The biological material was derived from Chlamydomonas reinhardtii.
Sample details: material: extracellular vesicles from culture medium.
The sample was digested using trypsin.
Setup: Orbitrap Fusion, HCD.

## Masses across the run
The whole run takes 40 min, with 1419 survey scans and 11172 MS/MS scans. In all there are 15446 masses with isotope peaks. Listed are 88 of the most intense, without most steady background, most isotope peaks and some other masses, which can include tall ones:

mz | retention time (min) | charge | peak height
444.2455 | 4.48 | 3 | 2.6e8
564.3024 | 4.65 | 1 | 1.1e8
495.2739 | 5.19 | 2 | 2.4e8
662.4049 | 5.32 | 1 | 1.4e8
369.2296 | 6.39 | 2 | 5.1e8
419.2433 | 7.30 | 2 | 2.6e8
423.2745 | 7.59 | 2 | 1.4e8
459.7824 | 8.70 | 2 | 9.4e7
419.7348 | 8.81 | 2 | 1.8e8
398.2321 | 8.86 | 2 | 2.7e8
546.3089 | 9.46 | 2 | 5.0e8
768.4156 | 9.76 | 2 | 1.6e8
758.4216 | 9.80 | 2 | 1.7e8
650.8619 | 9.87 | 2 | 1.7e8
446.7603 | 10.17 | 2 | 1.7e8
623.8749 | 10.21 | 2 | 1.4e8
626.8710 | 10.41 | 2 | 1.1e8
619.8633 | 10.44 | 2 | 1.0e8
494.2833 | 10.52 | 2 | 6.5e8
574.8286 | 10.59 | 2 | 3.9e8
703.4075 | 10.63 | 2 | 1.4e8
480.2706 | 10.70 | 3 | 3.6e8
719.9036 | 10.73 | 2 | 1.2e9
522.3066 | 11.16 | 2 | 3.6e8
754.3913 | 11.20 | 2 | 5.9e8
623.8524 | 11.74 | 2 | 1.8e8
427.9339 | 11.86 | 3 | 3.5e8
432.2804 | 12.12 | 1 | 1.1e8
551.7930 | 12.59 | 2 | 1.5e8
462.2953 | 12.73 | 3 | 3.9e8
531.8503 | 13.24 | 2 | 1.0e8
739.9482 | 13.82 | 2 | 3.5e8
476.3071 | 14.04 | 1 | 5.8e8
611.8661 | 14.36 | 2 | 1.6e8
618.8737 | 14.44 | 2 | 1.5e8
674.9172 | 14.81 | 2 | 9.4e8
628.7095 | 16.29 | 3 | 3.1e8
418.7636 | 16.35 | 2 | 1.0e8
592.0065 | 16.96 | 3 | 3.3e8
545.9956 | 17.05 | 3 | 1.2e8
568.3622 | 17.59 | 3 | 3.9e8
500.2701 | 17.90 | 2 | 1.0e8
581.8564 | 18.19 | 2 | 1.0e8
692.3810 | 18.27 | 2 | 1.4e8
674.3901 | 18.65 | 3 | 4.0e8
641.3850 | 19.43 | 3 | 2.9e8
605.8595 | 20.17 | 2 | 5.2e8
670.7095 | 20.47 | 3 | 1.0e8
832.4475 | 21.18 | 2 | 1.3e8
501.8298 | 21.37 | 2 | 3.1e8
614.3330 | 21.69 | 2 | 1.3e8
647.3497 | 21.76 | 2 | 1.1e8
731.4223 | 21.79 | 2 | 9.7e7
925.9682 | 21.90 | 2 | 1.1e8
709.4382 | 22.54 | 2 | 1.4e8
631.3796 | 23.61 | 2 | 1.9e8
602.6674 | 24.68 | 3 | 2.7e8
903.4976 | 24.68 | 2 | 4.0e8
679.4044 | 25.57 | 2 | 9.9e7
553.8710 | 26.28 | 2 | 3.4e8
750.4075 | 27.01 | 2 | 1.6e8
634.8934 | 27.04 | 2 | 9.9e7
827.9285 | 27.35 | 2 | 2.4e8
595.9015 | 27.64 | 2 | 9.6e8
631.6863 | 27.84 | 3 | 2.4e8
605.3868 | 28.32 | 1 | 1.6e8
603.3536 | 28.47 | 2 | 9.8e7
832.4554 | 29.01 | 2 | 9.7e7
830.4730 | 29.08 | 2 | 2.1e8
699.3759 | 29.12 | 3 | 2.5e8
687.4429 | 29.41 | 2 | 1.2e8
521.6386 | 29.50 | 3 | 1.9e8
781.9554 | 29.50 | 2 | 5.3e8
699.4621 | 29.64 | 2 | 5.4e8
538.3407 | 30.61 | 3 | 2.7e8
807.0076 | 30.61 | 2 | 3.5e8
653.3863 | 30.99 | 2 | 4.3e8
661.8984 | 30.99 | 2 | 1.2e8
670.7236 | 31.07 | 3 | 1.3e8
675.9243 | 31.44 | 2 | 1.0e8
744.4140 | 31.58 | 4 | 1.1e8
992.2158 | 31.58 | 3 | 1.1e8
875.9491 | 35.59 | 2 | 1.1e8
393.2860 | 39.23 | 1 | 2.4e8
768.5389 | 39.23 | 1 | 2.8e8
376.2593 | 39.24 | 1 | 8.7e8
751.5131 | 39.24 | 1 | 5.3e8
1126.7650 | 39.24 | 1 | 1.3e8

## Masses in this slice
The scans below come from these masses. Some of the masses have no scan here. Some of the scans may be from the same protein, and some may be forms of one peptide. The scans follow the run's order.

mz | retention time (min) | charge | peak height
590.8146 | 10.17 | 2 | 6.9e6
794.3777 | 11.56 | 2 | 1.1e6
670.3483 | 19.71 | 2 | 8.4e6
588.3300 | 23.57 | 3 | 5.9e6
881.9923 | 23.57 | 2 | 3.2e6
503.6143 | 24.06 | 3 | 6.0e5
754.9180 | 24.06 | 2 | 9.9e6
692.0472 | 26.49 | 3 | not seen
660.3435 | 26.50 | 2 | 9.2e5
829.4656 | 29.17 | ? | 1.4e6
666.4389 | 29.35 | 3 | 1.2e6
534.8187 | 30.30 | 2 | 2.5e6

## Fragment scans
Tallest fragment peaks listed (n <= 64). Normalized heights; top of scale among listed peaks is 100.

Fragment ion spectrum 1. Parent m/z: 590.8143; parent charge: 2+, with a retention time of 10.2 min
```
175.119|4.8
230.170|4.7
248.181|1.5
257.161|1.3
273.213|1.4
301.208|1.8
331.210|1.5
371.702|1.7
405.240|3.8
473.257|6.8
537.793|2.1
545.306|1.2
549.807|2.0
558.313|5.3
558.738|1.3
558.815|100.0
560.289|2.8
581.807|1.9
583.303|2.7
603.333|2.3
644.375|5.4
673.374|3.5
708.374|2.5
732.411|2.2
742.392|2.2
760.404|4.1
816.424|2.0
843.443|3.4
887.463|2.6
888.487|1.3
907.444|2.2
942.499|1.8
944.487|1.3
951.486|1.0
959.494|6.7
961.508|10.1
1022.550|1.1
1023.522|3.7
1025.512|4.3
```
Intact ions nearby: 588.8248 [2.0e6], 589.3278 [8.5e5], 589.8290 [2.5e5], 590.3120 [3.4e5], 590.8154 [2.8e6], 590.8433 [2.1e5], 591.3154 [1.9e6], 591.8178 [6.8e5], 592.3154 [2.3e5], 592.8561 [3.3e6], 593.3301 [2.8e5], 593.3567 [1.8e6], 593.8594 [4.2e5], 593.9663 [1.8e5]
Fragment matches: 558.82 prec-CH4SO 2+; 473.26 b3; 644.38 y6-CH4SO; 175.12 y1; 230.17 tag ion; 760.40 b6; 673.37 b5; 843.44 b7-CH4SO; 560.29 b4; 708.37 y6; 603.33 y5-H2O; 732.41 a6; 742.39 b6-H2O; 907.44 b7; 816.42 y8-CH4SO; 581.81 prec-H2O 2+; 301.21 b1; 273.21 a1; 257.16 y2-NH3
Proposed peptide: [TMT6plex]-AGDSLSM[Oxidation]VR
Confidence in the match: 99%
Runners-up: none found
Protein: Uncharacterized protein (CHLRE_08g362650v5, A0A2K3DGM1)

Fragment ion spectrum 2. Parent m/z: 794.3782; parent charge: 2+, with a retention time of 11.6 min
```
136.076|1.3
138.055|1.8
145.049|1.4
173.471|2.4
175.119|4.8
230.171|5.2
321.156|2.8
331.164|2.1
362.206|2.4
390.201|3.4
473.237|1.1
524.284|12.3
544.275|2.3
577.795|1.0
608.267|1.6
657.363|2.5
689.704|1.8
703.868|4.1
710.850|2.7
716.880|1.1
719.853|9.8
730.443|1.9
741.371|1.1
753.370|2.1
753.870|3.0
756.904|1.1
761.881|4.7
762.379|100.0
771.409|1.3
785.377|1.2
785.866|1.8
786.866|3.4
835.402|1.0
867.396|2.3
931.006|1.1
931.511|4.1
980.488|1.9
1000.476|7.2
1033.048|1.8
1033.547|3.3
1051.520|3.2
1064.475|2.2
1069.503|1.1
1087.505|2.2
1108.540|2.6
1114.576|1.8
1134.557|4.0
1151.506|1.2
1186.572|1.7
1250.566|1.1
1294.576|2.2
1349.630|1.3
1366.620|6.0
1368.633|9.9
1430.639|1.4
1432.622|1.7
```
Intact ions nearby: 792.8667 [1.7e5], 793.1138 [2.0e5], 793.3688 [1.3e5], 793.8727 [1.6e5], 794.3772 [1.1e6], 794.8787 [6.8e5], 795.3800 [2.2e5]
Fragment matches: 762.38 prec-CH4SO 2+; 524.28 y4; 1000.48 b7-CH4SO; 230.17 tag ion; 175.12 y1; 1134.56 y10-CH4SO; 390.20 b1; 1051.52 y9; 321.16 y2-NH3; 657.36 b4-CH4SO; 362.21 a1; 867.40 y7; 544.28 b3-CH4SO; 1087.51 b8-CH4SO; 1064.48 b7; 980.49 y8; 785.87 prec-NH3 2+; 1186.57 b9-CH4SO; 608.27 b3; 771.41 b5-CH4SO; 136.08 imm. Y; 1349.63 b10-CH4SO; 785.38 prec-H2O 2+; 1151.51 b8; 1250.57 b9; 473.24 b2-CH4SO; 835.40 b5
Proposed peptide: [TMT6plex]-C[Carbamidomethyl]M[Oxidation]AINNDSVYR
Confidence in the match: 99%
Runners-up: none found
Protein: Uncharacterized protein (CHLRE_08g362650v5, A0A2K3DGM1)

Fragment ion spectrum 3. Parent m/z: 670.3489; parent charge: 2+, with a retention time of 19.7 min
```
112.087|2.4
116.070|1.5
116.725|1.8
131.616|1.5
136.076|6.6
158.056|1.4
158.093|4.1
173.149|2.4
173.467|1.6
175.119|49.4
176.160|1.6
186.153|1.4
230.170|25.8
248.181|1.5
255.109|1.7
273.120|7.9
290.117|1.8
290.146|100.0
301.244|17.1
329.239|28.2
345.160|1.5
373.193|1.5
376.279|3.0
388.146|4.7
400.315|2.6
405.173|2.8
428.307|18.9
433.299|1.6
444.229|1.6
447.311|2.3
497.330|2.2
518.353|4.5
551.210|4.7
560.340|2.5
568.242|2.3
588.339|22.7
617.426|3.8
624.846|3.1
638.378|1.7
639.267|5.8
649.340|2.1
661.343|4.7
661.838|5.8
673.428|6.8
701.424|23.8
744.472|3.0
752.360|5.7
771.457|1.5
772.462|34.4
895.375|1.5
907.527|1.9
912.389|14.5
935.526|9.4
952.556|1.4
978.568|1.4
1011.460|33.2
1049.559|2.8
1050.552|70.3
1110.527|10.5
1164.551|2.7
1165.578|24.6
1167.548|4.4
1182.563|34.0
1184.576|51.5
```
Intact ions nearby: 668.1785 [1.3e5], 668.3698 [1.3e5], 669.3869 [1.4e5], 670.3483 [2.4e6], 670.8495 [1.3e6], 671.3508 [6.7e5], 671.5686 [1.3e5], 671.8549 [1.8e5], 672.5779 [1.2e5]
Fragment matches: 290.15 y2; 1050.55 b7; 175.12 y1; 772.46 b5; 1011.46 y8; 329.24 b1; 230.17 tag ion; 1165.58 b8; 701.42 b4; 588.34 b3; 428.31 b2; 301.24 a1; 912.39 y7; 935.53 b6; 273.12 y2-NH3; 673.43 a4; 136.08 imm. Y; 661.84 prec-NH3 2+; 752.36 y6; 551.21 y4-NH3; 388.15 y3-NH3; 661.34 prec-H2O 2+; 158.09 y1-NH3; 405.17 y3; 400.32 a2; 560.34 a3; 112.09 imm. R-NH3; 568.24 y4; 907.53 a6; 444.23 internal VC[Carbamidomethyl]LA; 345.16 internal C[Carbamidomethyl]LA; 373.19 internal VC[Carbamidomethyl]L
Proposed peptide: [TMT6plex]-VVC[Carbamidomethyl]LAYDDR
Confidence in the match: 99%
Runners-up: none found
Protein: Uncharacterized protein (CHLRE_08g362650v5, A0A2K3DGM1)

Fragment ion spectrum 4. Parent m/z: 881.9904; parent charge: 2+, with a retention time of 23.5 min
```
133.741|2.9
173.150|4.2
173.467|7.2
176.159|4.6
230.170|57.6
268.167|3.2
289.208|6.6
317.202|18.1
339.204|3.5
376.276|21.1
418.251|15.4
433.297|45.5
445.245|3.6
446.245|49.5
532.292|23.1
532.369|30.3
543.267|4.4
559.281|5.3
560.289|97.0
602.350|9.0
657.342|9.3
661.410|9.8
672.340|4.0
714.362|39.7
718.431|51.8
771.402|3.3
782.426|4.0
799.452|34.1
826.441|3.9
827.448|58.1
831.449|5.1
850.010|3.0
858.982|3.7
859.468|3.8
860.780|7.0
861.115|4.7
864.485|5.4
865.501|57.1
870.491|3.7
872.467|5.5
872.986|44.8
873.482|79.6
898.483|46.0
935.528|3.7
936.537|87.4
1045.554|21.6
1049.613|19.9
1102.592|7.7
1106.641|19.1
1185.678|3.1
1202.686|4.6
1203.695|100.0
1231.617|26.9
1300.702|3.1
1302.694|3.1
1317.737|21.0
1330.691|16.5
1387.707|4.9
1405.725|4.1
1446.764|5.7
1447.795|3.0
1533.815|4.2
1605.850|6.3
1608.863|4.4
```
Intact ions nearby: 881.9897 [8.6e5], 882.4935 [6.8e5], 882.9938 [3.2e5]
Fragment matches: 1203.70 y10; 560.29 b3; 936.54 y7; 873.48 prec-NH3 2+; 827.45 b6; 230.17 tag ion; 865.50 y6; 718.43 y5; 446.25 b2; 898.48 b7; 433.30 y2; 872.99 prec-H2O 2+; 714.36 b5; 799.45 a6; 532.37 y3; 1231.62 b10; 532.29 a3; 1045.55 b8; 376.28 y1; 1317.74 y11; 1049.61 y8; 1106.64 y9; 317.20 b1; 1330.69 b11; 418.25 a2; 661.41 y4; 657.34 b4; 602.35 y10 2+; 289.21 a1; 1387.71 b12; 543.27 b3-NH3; 870.49 a7; 339.20 internal PGIA; 268.17 internal PGI; 1300.70 y11-NH3; 1185.68 y10-H2O; 1302.69 a11
Proposed peptide: [TMT6plex]-SENPGIAFGEVGK[TMT6plex]
Confidence in the match: 99%
Runners-up: none found
Protein: Uncharacterized protein (CHLRE_06g261450v5, A8HXE1)

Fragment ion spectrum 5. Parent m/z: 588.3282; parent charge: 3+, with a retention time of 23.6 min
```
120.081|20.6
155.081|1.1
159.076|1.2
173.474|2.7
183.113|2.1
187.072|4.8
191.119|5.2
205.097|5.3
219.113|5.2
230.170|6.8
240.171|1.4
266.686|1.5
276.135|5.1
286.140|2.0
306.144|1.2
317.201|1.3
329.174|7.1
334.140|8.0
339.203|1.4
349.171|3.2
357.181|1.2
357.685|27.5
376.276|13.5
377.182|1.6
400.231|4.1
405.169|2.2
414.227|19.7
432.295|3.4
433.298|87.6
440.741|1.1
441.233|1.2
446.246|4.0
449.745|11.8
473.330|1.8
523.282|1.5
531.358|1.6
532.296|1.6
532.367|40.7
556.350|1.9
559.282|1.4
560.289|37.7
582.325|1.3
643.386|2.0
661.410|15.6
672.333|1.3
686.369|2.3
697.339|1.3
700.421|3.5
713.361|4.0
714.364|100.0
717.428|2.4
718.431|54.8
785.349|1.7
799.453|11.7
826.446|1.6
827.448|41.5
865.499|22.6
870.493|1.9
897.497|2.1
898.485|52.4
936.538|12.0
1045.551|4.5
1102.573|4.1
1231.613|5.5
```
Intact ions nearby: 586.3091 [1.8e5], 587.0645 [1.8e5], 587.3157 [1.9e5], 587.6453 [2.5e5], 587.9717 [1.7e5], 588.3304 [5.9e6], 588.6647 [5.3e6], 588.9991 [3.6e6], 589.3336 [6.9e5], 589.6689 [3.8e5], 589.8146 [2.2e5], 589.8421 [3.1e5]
Same neutral mass as scan 4, in a different charge state and at about the same time. The peaks in common include scan 4's b10, y1, y2, y3, y4, y5, y6 and y7.
Fragment matches: 714.36 b5; 433.30 y2; 718.43 y5; 898.49 b7; 827.45 b6; 532.37 y3; 560.29 b3; 865.50 y6; 120.08 imm. F; 661.41 y4; 376.28 y1; 936.54 y7; 799.45 a6; 334.14 internal FGE; 230.17 tag ion; 1231.61 b10; 205.10 internal FG; 191.12 internal AF-CO; 219.11 internal AF; 276.14 internal AFG; 187.07 internal GE; 1045.55 b8; 1102.57 b9; 446.25 b2; 700.42 y5-H2O; 686.37 a5; 286.14 internal GEV; 870.49 a7; 532.30 a3; 266.69 y3 2+; 339.20 internal PGIA; 582.33 prec-H2O 3+; 317.20 b1; 697.34 b5-NH3; 159.08 internal GE-CO; 155.08 internal PG
Proposed peptide: [TMT6plex]-SENPGIAFGEVGK[TMT6plex]
Confidence in the match: 99%
Runners-up: none found
Protein: Uncharacterized protein (CHLRE_06g261450v5, A8HXE1)

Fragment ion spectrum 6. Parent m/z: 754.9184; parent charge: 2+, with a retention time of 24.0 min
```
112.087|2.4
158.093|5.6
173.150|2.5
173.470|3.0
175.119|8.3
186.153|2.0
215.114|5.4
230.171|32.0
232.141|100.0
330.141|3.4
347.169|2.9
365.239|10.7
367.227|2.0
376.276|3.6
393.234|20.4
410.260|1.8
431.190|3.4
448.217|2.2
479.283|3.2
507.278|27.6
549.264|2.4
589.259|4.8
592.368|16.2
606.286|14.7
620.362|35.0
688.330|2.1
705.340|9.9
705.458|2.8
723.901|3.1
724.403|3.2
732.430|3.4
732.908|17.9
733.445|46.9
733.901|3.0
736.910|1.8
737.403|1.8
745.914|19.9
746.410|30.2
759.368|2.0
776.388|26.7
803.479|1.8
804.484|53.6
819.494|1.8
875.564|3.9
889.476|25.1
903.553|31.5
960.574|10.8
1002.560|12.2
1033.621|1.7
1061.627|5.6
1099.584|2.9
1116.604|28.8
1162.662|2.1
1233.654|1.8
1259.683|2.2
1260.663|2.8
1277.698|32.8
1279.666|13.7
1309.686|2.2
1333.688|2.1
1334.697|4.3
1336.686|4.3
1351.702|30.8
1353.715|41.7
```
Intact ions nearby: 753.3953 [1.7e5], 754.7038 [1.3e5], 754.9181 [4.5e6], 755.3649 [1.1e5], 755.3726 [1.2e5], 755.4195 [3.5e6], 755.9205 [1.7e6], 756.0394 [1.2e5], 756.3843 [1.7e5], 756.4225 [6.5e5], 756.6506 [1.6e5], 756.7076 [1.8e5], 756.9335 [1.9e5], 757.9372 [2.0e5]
Fragment matches: 232.14 y2; 804.48 b5; 733.45 b4; 620.36 b3; 1277.70 b10; 230.17 tag ion; 903.55 b6; 746.41 prec-NH3 2+; 1116.60 y11; 507.28 b2; 776.39 y8; 889.48 y9; 393.23 b1; 745.91 prec-H2O 2+; 592.37 a3; 606.29 y6; 1002.56 y10; 960.57 b7; 365.24 a1; 175.12 y1; 158.09 y1-NH3; 1061.63 b8; 215.11 y2-NH3; 589.26 y6-NH3; 875.56 a6; 330.14 y3-NH3; 431.19 y4-NH3; 479.28 a2; 347.17 y3; 1099.58 y11-NH3; 1260.66 b10-NH3; 549.26 y5; 112.09 imm. R-NH3; 1259.68 b10-H2O; 448.22 y4; 688.33 y7-NH3; 1162.66 b9; 759.37 y8-NH3; 1033.62 a8
Proposed peptide: [TMT6plex]-YNLLAVGTTDGR
Confidence in the match: 99%
Runners-up: none found
Protein: Uncharacterized protein (CHLRE_08g362650v5, A0A2K3DGM1)

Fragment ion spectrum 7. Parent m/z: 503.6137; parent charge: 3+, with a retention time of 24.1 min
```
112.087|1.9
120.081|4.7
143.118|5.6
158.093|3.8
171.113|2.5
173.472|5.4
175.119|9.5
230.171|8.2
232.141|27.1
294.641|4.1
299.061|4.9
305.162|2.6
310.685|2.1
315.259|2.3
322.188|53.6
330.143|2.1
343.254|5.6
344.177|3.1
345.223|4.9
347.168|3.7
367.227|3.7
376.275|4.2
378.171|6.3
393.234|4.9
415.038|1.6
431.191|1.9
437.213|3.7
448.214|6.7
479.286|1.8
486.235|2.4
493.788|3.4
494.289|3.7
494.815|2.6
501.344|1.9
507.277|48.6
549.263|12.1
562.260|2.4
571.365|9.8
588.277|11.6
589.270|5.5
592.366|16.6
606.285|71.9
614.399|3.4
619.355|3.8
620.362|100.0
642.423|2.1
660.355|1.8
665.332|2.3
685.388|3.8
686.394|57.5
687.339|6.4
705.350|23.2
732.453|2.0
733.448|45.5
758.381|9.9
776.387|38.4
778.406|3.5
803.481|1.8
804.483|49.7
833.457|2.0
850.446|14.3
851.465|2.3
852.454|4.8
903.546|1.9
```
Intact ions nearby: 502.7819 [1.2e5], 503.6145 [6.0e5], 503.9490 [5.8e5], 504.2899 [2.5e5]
The same neutral mass as scan 6, at another charge and at about the same time. Shared peaks include scan 6's b6, y1, y2, y3, y4, y5, y6 and y8.
Fragment matches: 620.36 b3; 606.29 y6; 804.48 b5; 507.28 b2; 733.45 b4; 776.39 y8; 232.14 y2; 705.35 y7; 592.37 a3; 549.26 y5; 588.28 y6-H2O; 758.38 y8-H2O; 175.12 y1; 230.17 tag ion; 448.21 y4; 687.34 y7-H2O; 143.12 internal AV-CO; 393.23 b1; 294.64 y6-H2O 2+; 158.09 y1-NH3; 347.17 y3; 344.18 y7-H2O 2+; 171.11 internal AV; 330.14 y3-NH3; 431.19 y4-NH3; 903.55 b6; 112.09 imm. R-NH3; 479.29 a2
Proposed peptide: [TMT6plex]-YNLLAVGTTDGR
Confidence in the match: 99%
Runners-up: none found
Protein: Uncharacterized protein (CHLRE_08g362650v5, A0A2K3DGM1)

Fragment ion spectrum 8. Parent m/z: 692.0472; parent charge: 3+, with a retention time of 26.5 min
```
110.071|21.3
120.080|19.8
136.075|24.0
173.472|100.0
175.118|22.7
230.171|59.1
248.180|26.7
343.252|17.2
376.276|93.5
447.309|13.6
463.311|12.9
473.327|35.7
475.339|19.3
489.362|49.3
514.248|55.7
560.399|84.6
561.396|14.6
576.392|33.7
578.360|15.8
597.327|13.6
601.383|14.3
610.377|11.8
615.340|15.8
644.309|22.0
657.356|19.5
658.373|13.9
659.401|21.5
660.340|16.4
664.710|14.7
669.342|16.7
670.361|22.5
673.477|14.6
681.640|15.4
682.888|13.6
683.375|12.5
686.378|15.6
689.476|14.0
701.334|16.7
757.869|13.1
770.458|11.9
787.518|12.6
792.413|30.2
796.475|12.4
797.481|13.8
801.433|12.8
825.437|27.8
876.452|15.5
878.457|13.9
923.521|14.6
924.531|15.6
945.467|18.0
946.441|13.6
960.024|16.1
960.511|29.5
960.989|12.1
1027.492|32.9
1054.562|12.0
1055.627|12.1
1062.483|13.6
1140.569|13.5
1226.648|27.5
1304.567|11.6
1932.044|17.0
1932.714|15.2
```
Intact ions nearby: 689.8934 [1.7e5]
Fragment matches: 376.28 y1; 560.40 y3; 230.17 tag ion; 514.25 b7 2+; 489.36 y2; 1027.49 b7; 825.44 b5; 644.31 b9 2+; 110.07 imm. H; 701.33 b10 2+; 686.38 prec-NH3 3+; 673.48 y4; 597.33 b3; 1140.57 b8; 757.87 b11 2+; 787.52 y5
Proposed peptide: [TMT6plex]-THELDSDLM[Oxidation]NLALK[TMT6plex]
Confidence in the match: 99%
Runners-up: none found
Protein: Uncharacterized protein (CHLRE_08g362650v5, A0A2K3DGM1)

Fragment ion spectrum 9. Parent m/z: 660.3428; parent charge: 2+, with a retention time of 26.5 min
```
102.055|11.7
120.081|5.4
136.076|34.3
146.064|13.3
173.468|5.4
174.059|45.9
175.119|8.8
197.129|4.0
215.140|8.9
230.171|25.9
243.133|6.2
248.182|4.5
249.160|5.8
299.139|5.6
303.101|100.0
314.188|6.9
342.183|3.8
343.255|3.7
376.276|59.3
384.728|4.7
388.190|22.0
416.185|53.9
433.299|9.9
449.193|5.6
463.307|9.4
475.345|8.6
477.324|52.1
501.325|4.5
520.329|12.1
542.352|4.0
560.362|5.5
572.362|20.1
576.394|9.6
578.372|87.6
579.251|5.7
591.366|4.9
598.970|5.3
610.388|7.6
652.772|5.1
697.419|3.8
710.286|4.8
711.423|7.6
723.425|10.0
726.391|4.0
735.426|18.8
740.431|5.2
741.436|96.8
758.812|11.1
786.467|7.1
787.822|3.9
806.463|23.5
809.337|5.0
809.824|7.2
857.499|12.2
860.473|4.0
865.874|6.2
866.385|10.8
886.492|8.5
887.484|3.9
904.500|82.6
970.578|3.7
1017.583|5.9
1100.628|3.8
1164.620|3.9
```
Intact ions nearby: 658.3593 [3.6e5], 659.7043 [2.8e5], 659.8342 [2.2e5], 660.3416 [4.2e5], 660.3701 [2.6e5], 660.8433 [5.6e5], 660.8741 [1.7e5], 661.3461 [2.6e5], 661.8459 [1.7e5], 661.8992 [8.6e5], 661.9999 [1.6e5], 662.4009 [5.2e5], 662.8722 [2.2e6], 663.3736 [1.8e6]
Fragment matches: 303.10 b2; 741.44 y4; 578.37 y3; 904.50 y5; 376.28 y1; 416.19 b3; 477.32 y2; 174.06 b1; 136.08 imm. Y; 230.17 tag ion; 388.19 a3; 146.06 a1; 102.06 imm. E; 723.43 y4-H2O; 215.14 internal EI-CO; 886.49 y5-H2O; 243.13 internal EI; 1017.58 y6; 579.25 b4; 560.36 y3-H2O
Proposed peptide: [Acetyl]-MEIYYTTK[TMT6plex]
Confidence in the match: 99%
Runners-up: none found
Protein: Uncharacterized protein (CHLRE_08g362650v5, A0A2K3DGM1)

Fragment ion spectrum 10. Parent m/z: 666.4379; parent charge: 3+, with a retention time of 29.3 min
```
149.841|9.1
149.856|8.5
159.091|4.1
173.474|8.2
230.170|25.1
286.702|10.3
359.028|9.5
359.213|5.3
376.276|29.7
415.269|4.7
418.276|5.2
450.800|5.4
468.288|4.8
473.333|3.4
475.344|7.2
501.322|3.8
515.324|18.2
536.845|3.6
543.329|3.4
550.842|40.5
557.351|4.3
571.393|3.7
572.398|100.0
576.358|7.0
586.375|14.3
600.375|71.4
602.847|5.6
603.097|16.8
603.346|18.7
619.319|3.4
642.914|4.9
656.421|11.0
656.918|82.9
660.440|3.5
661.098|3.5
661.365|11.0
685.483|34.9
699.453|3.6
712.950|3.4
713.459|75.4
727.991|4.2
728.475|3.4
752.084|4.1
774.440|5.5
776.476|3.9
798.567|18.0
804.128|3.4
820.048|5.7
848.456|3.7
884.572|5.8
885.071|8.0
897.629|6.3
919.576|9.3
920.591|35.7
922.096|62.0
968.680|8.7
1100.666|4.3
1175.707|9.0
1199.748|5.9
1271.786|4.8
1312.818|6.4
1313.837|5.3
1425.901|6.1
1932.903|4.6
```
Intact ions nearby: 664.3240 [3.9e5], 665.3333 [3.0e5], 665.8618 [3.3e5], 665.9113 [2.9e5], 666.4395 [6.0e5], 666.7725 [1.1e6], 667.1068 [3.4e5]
Fragment matches: 572.40 y3; 656.92 b8 2+; 713.46 b9 2+; 600.38 b7 2+; 550.84 b6 2+; 685.48 y4; 376.28 y1; 230.17 tag ion; 515.32 b5 2+; 798.57 y5; 286.70 y3 2+; 968.68 y7; 475.34 y2; 1312.82 b8; 897.63 y6; 1425.90 b9; 1199.75 b7; 820.05 y11 2+; 450.80 b4 2+; 359.21 b1; 1100.67 b6; 727.99 y9 2+; 660.44 prec-H2O 3+; 543.33 b3
Proposed peptide: [TMT6plex]-EALK[TMT6plex]EAVILPVK[TMT6plex]
Confidence in the match: 99%
Runners-up: none found
Protein: Uncharacterized protein (CHLRE_02g079300v5, A8IAJ1)

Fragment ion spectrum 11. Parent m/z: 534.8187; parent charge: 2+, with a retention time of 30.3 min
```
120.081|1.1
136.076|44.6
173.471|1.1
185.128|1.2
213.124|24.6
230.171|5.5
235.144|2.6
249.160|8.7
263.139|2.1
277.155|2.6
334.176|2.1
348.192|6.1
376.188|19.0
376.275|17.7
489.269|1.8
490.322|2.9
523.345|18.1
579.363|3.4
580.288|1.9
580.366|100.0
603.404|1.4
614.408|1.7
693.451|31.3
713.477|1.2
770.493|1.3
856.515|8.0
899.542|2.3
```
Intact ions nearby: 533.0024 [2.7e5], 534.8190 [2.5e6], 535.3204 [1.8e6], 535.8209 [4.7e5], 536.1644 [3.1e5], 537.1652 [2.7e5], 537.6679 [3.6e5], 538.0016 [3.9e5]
Fragment matches: 580.37 y3; 136.08 imm. Y; 693.45 y4; 213.12 b2; 376.19 b3; 523.35 y2; 376.28 y1; 249.16 internal YI-CO; 856.52 y5; 348.19 a3; 230.17 tag ion; 235.14 internal VY-CO; 277.16 internal YI; 263.14 internal VY; 334.18 internal YIG; 489.27 b4; 185.13 a2; 120.08 imm. F
Proposed peptide: [Acetyl]-AVYIGFK[TMT6plex]
Confidence in the match: 99%
Runners-up: none found
Protein: Uncharacterized protein (CHLRE_02g079300v5, A8IAJ1)

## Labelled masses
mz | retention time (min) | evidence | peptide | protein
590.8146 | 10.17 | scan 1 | [TMT6plex]-AGDSLSM[Oxidation]VR | Uncharacterized protein (A0A2K3DGM1)
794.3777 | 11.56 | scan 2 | [TMT6plex]-C[Carbamidomethyl]M[Oxidation]AINNDSVYR | Uncharacterized protein (A0A2K3DGM1)
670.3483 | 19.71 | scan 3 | [TMT6plex]-VVC[Carbamidomethyl]LAYDDR | Uncharacterized protein (A0A2K3DGM1)
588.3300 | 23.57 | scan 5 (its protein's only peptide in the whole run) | [TMT6plex]-SENPGIAFGEVGK[TMT6plex] | Uncharacterized protein (A8HXE1) (rests on one peptide)
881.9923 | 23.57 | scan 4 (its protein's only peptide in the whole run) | [TMT6plex]-SENPGIAFGEVGK[TMT6plex] | Uncharacterized protein (A8HXE1) (rests on one peptide)
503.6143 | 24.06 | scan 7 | [TMT6plex]-YNLLAVGTTDGR | Uncharacterized protein (A0A2K3DGM1)
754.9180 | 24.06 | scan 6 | [TMT6plex]-YNLLAVGTTDGR | Uncharacterized protein (A0A2K3DGM1)
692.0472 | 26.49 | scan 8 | [TMT6plex]-THELDSDLM[Oxidation]NLALK[TMT6plex] | Uncharacterized protein (A0A2K3DGM1)
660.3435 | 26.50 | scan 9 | [Acetyl]-MEIYYTTK[TMT6plex] | Uncharacterized protein (A0A2K3DGM1)
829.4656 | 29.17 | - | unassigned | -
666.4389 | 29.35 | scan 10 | [TMT6plex]-EALK[TMT6plex]EAVILPVK[TMT6plex] | Uncharacterized protein (A8IAJ1)
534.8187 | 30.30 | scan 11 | [Acetyl]-AVYIGFK[TMT6plex] | Uncharacterized protein (A8IAJ1)

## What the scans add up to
- Scans 1, 2, 3, 6, 7, 8 and 9: 6 peptides of Uncharacterized protein (CHLRE_08g362650v5, A0A2K3DGM1). These scans cover residues 1-8, 300-320, 465-475, 928-936 and 995-1008 of its 1409 residues.
- Scans 10 and 11: 2 peptides of Uncharacterized protein (CHLRE_02g079300v5, A8IAJ1). These scans cover residues 2-8 and 139-150 of its 436 residues.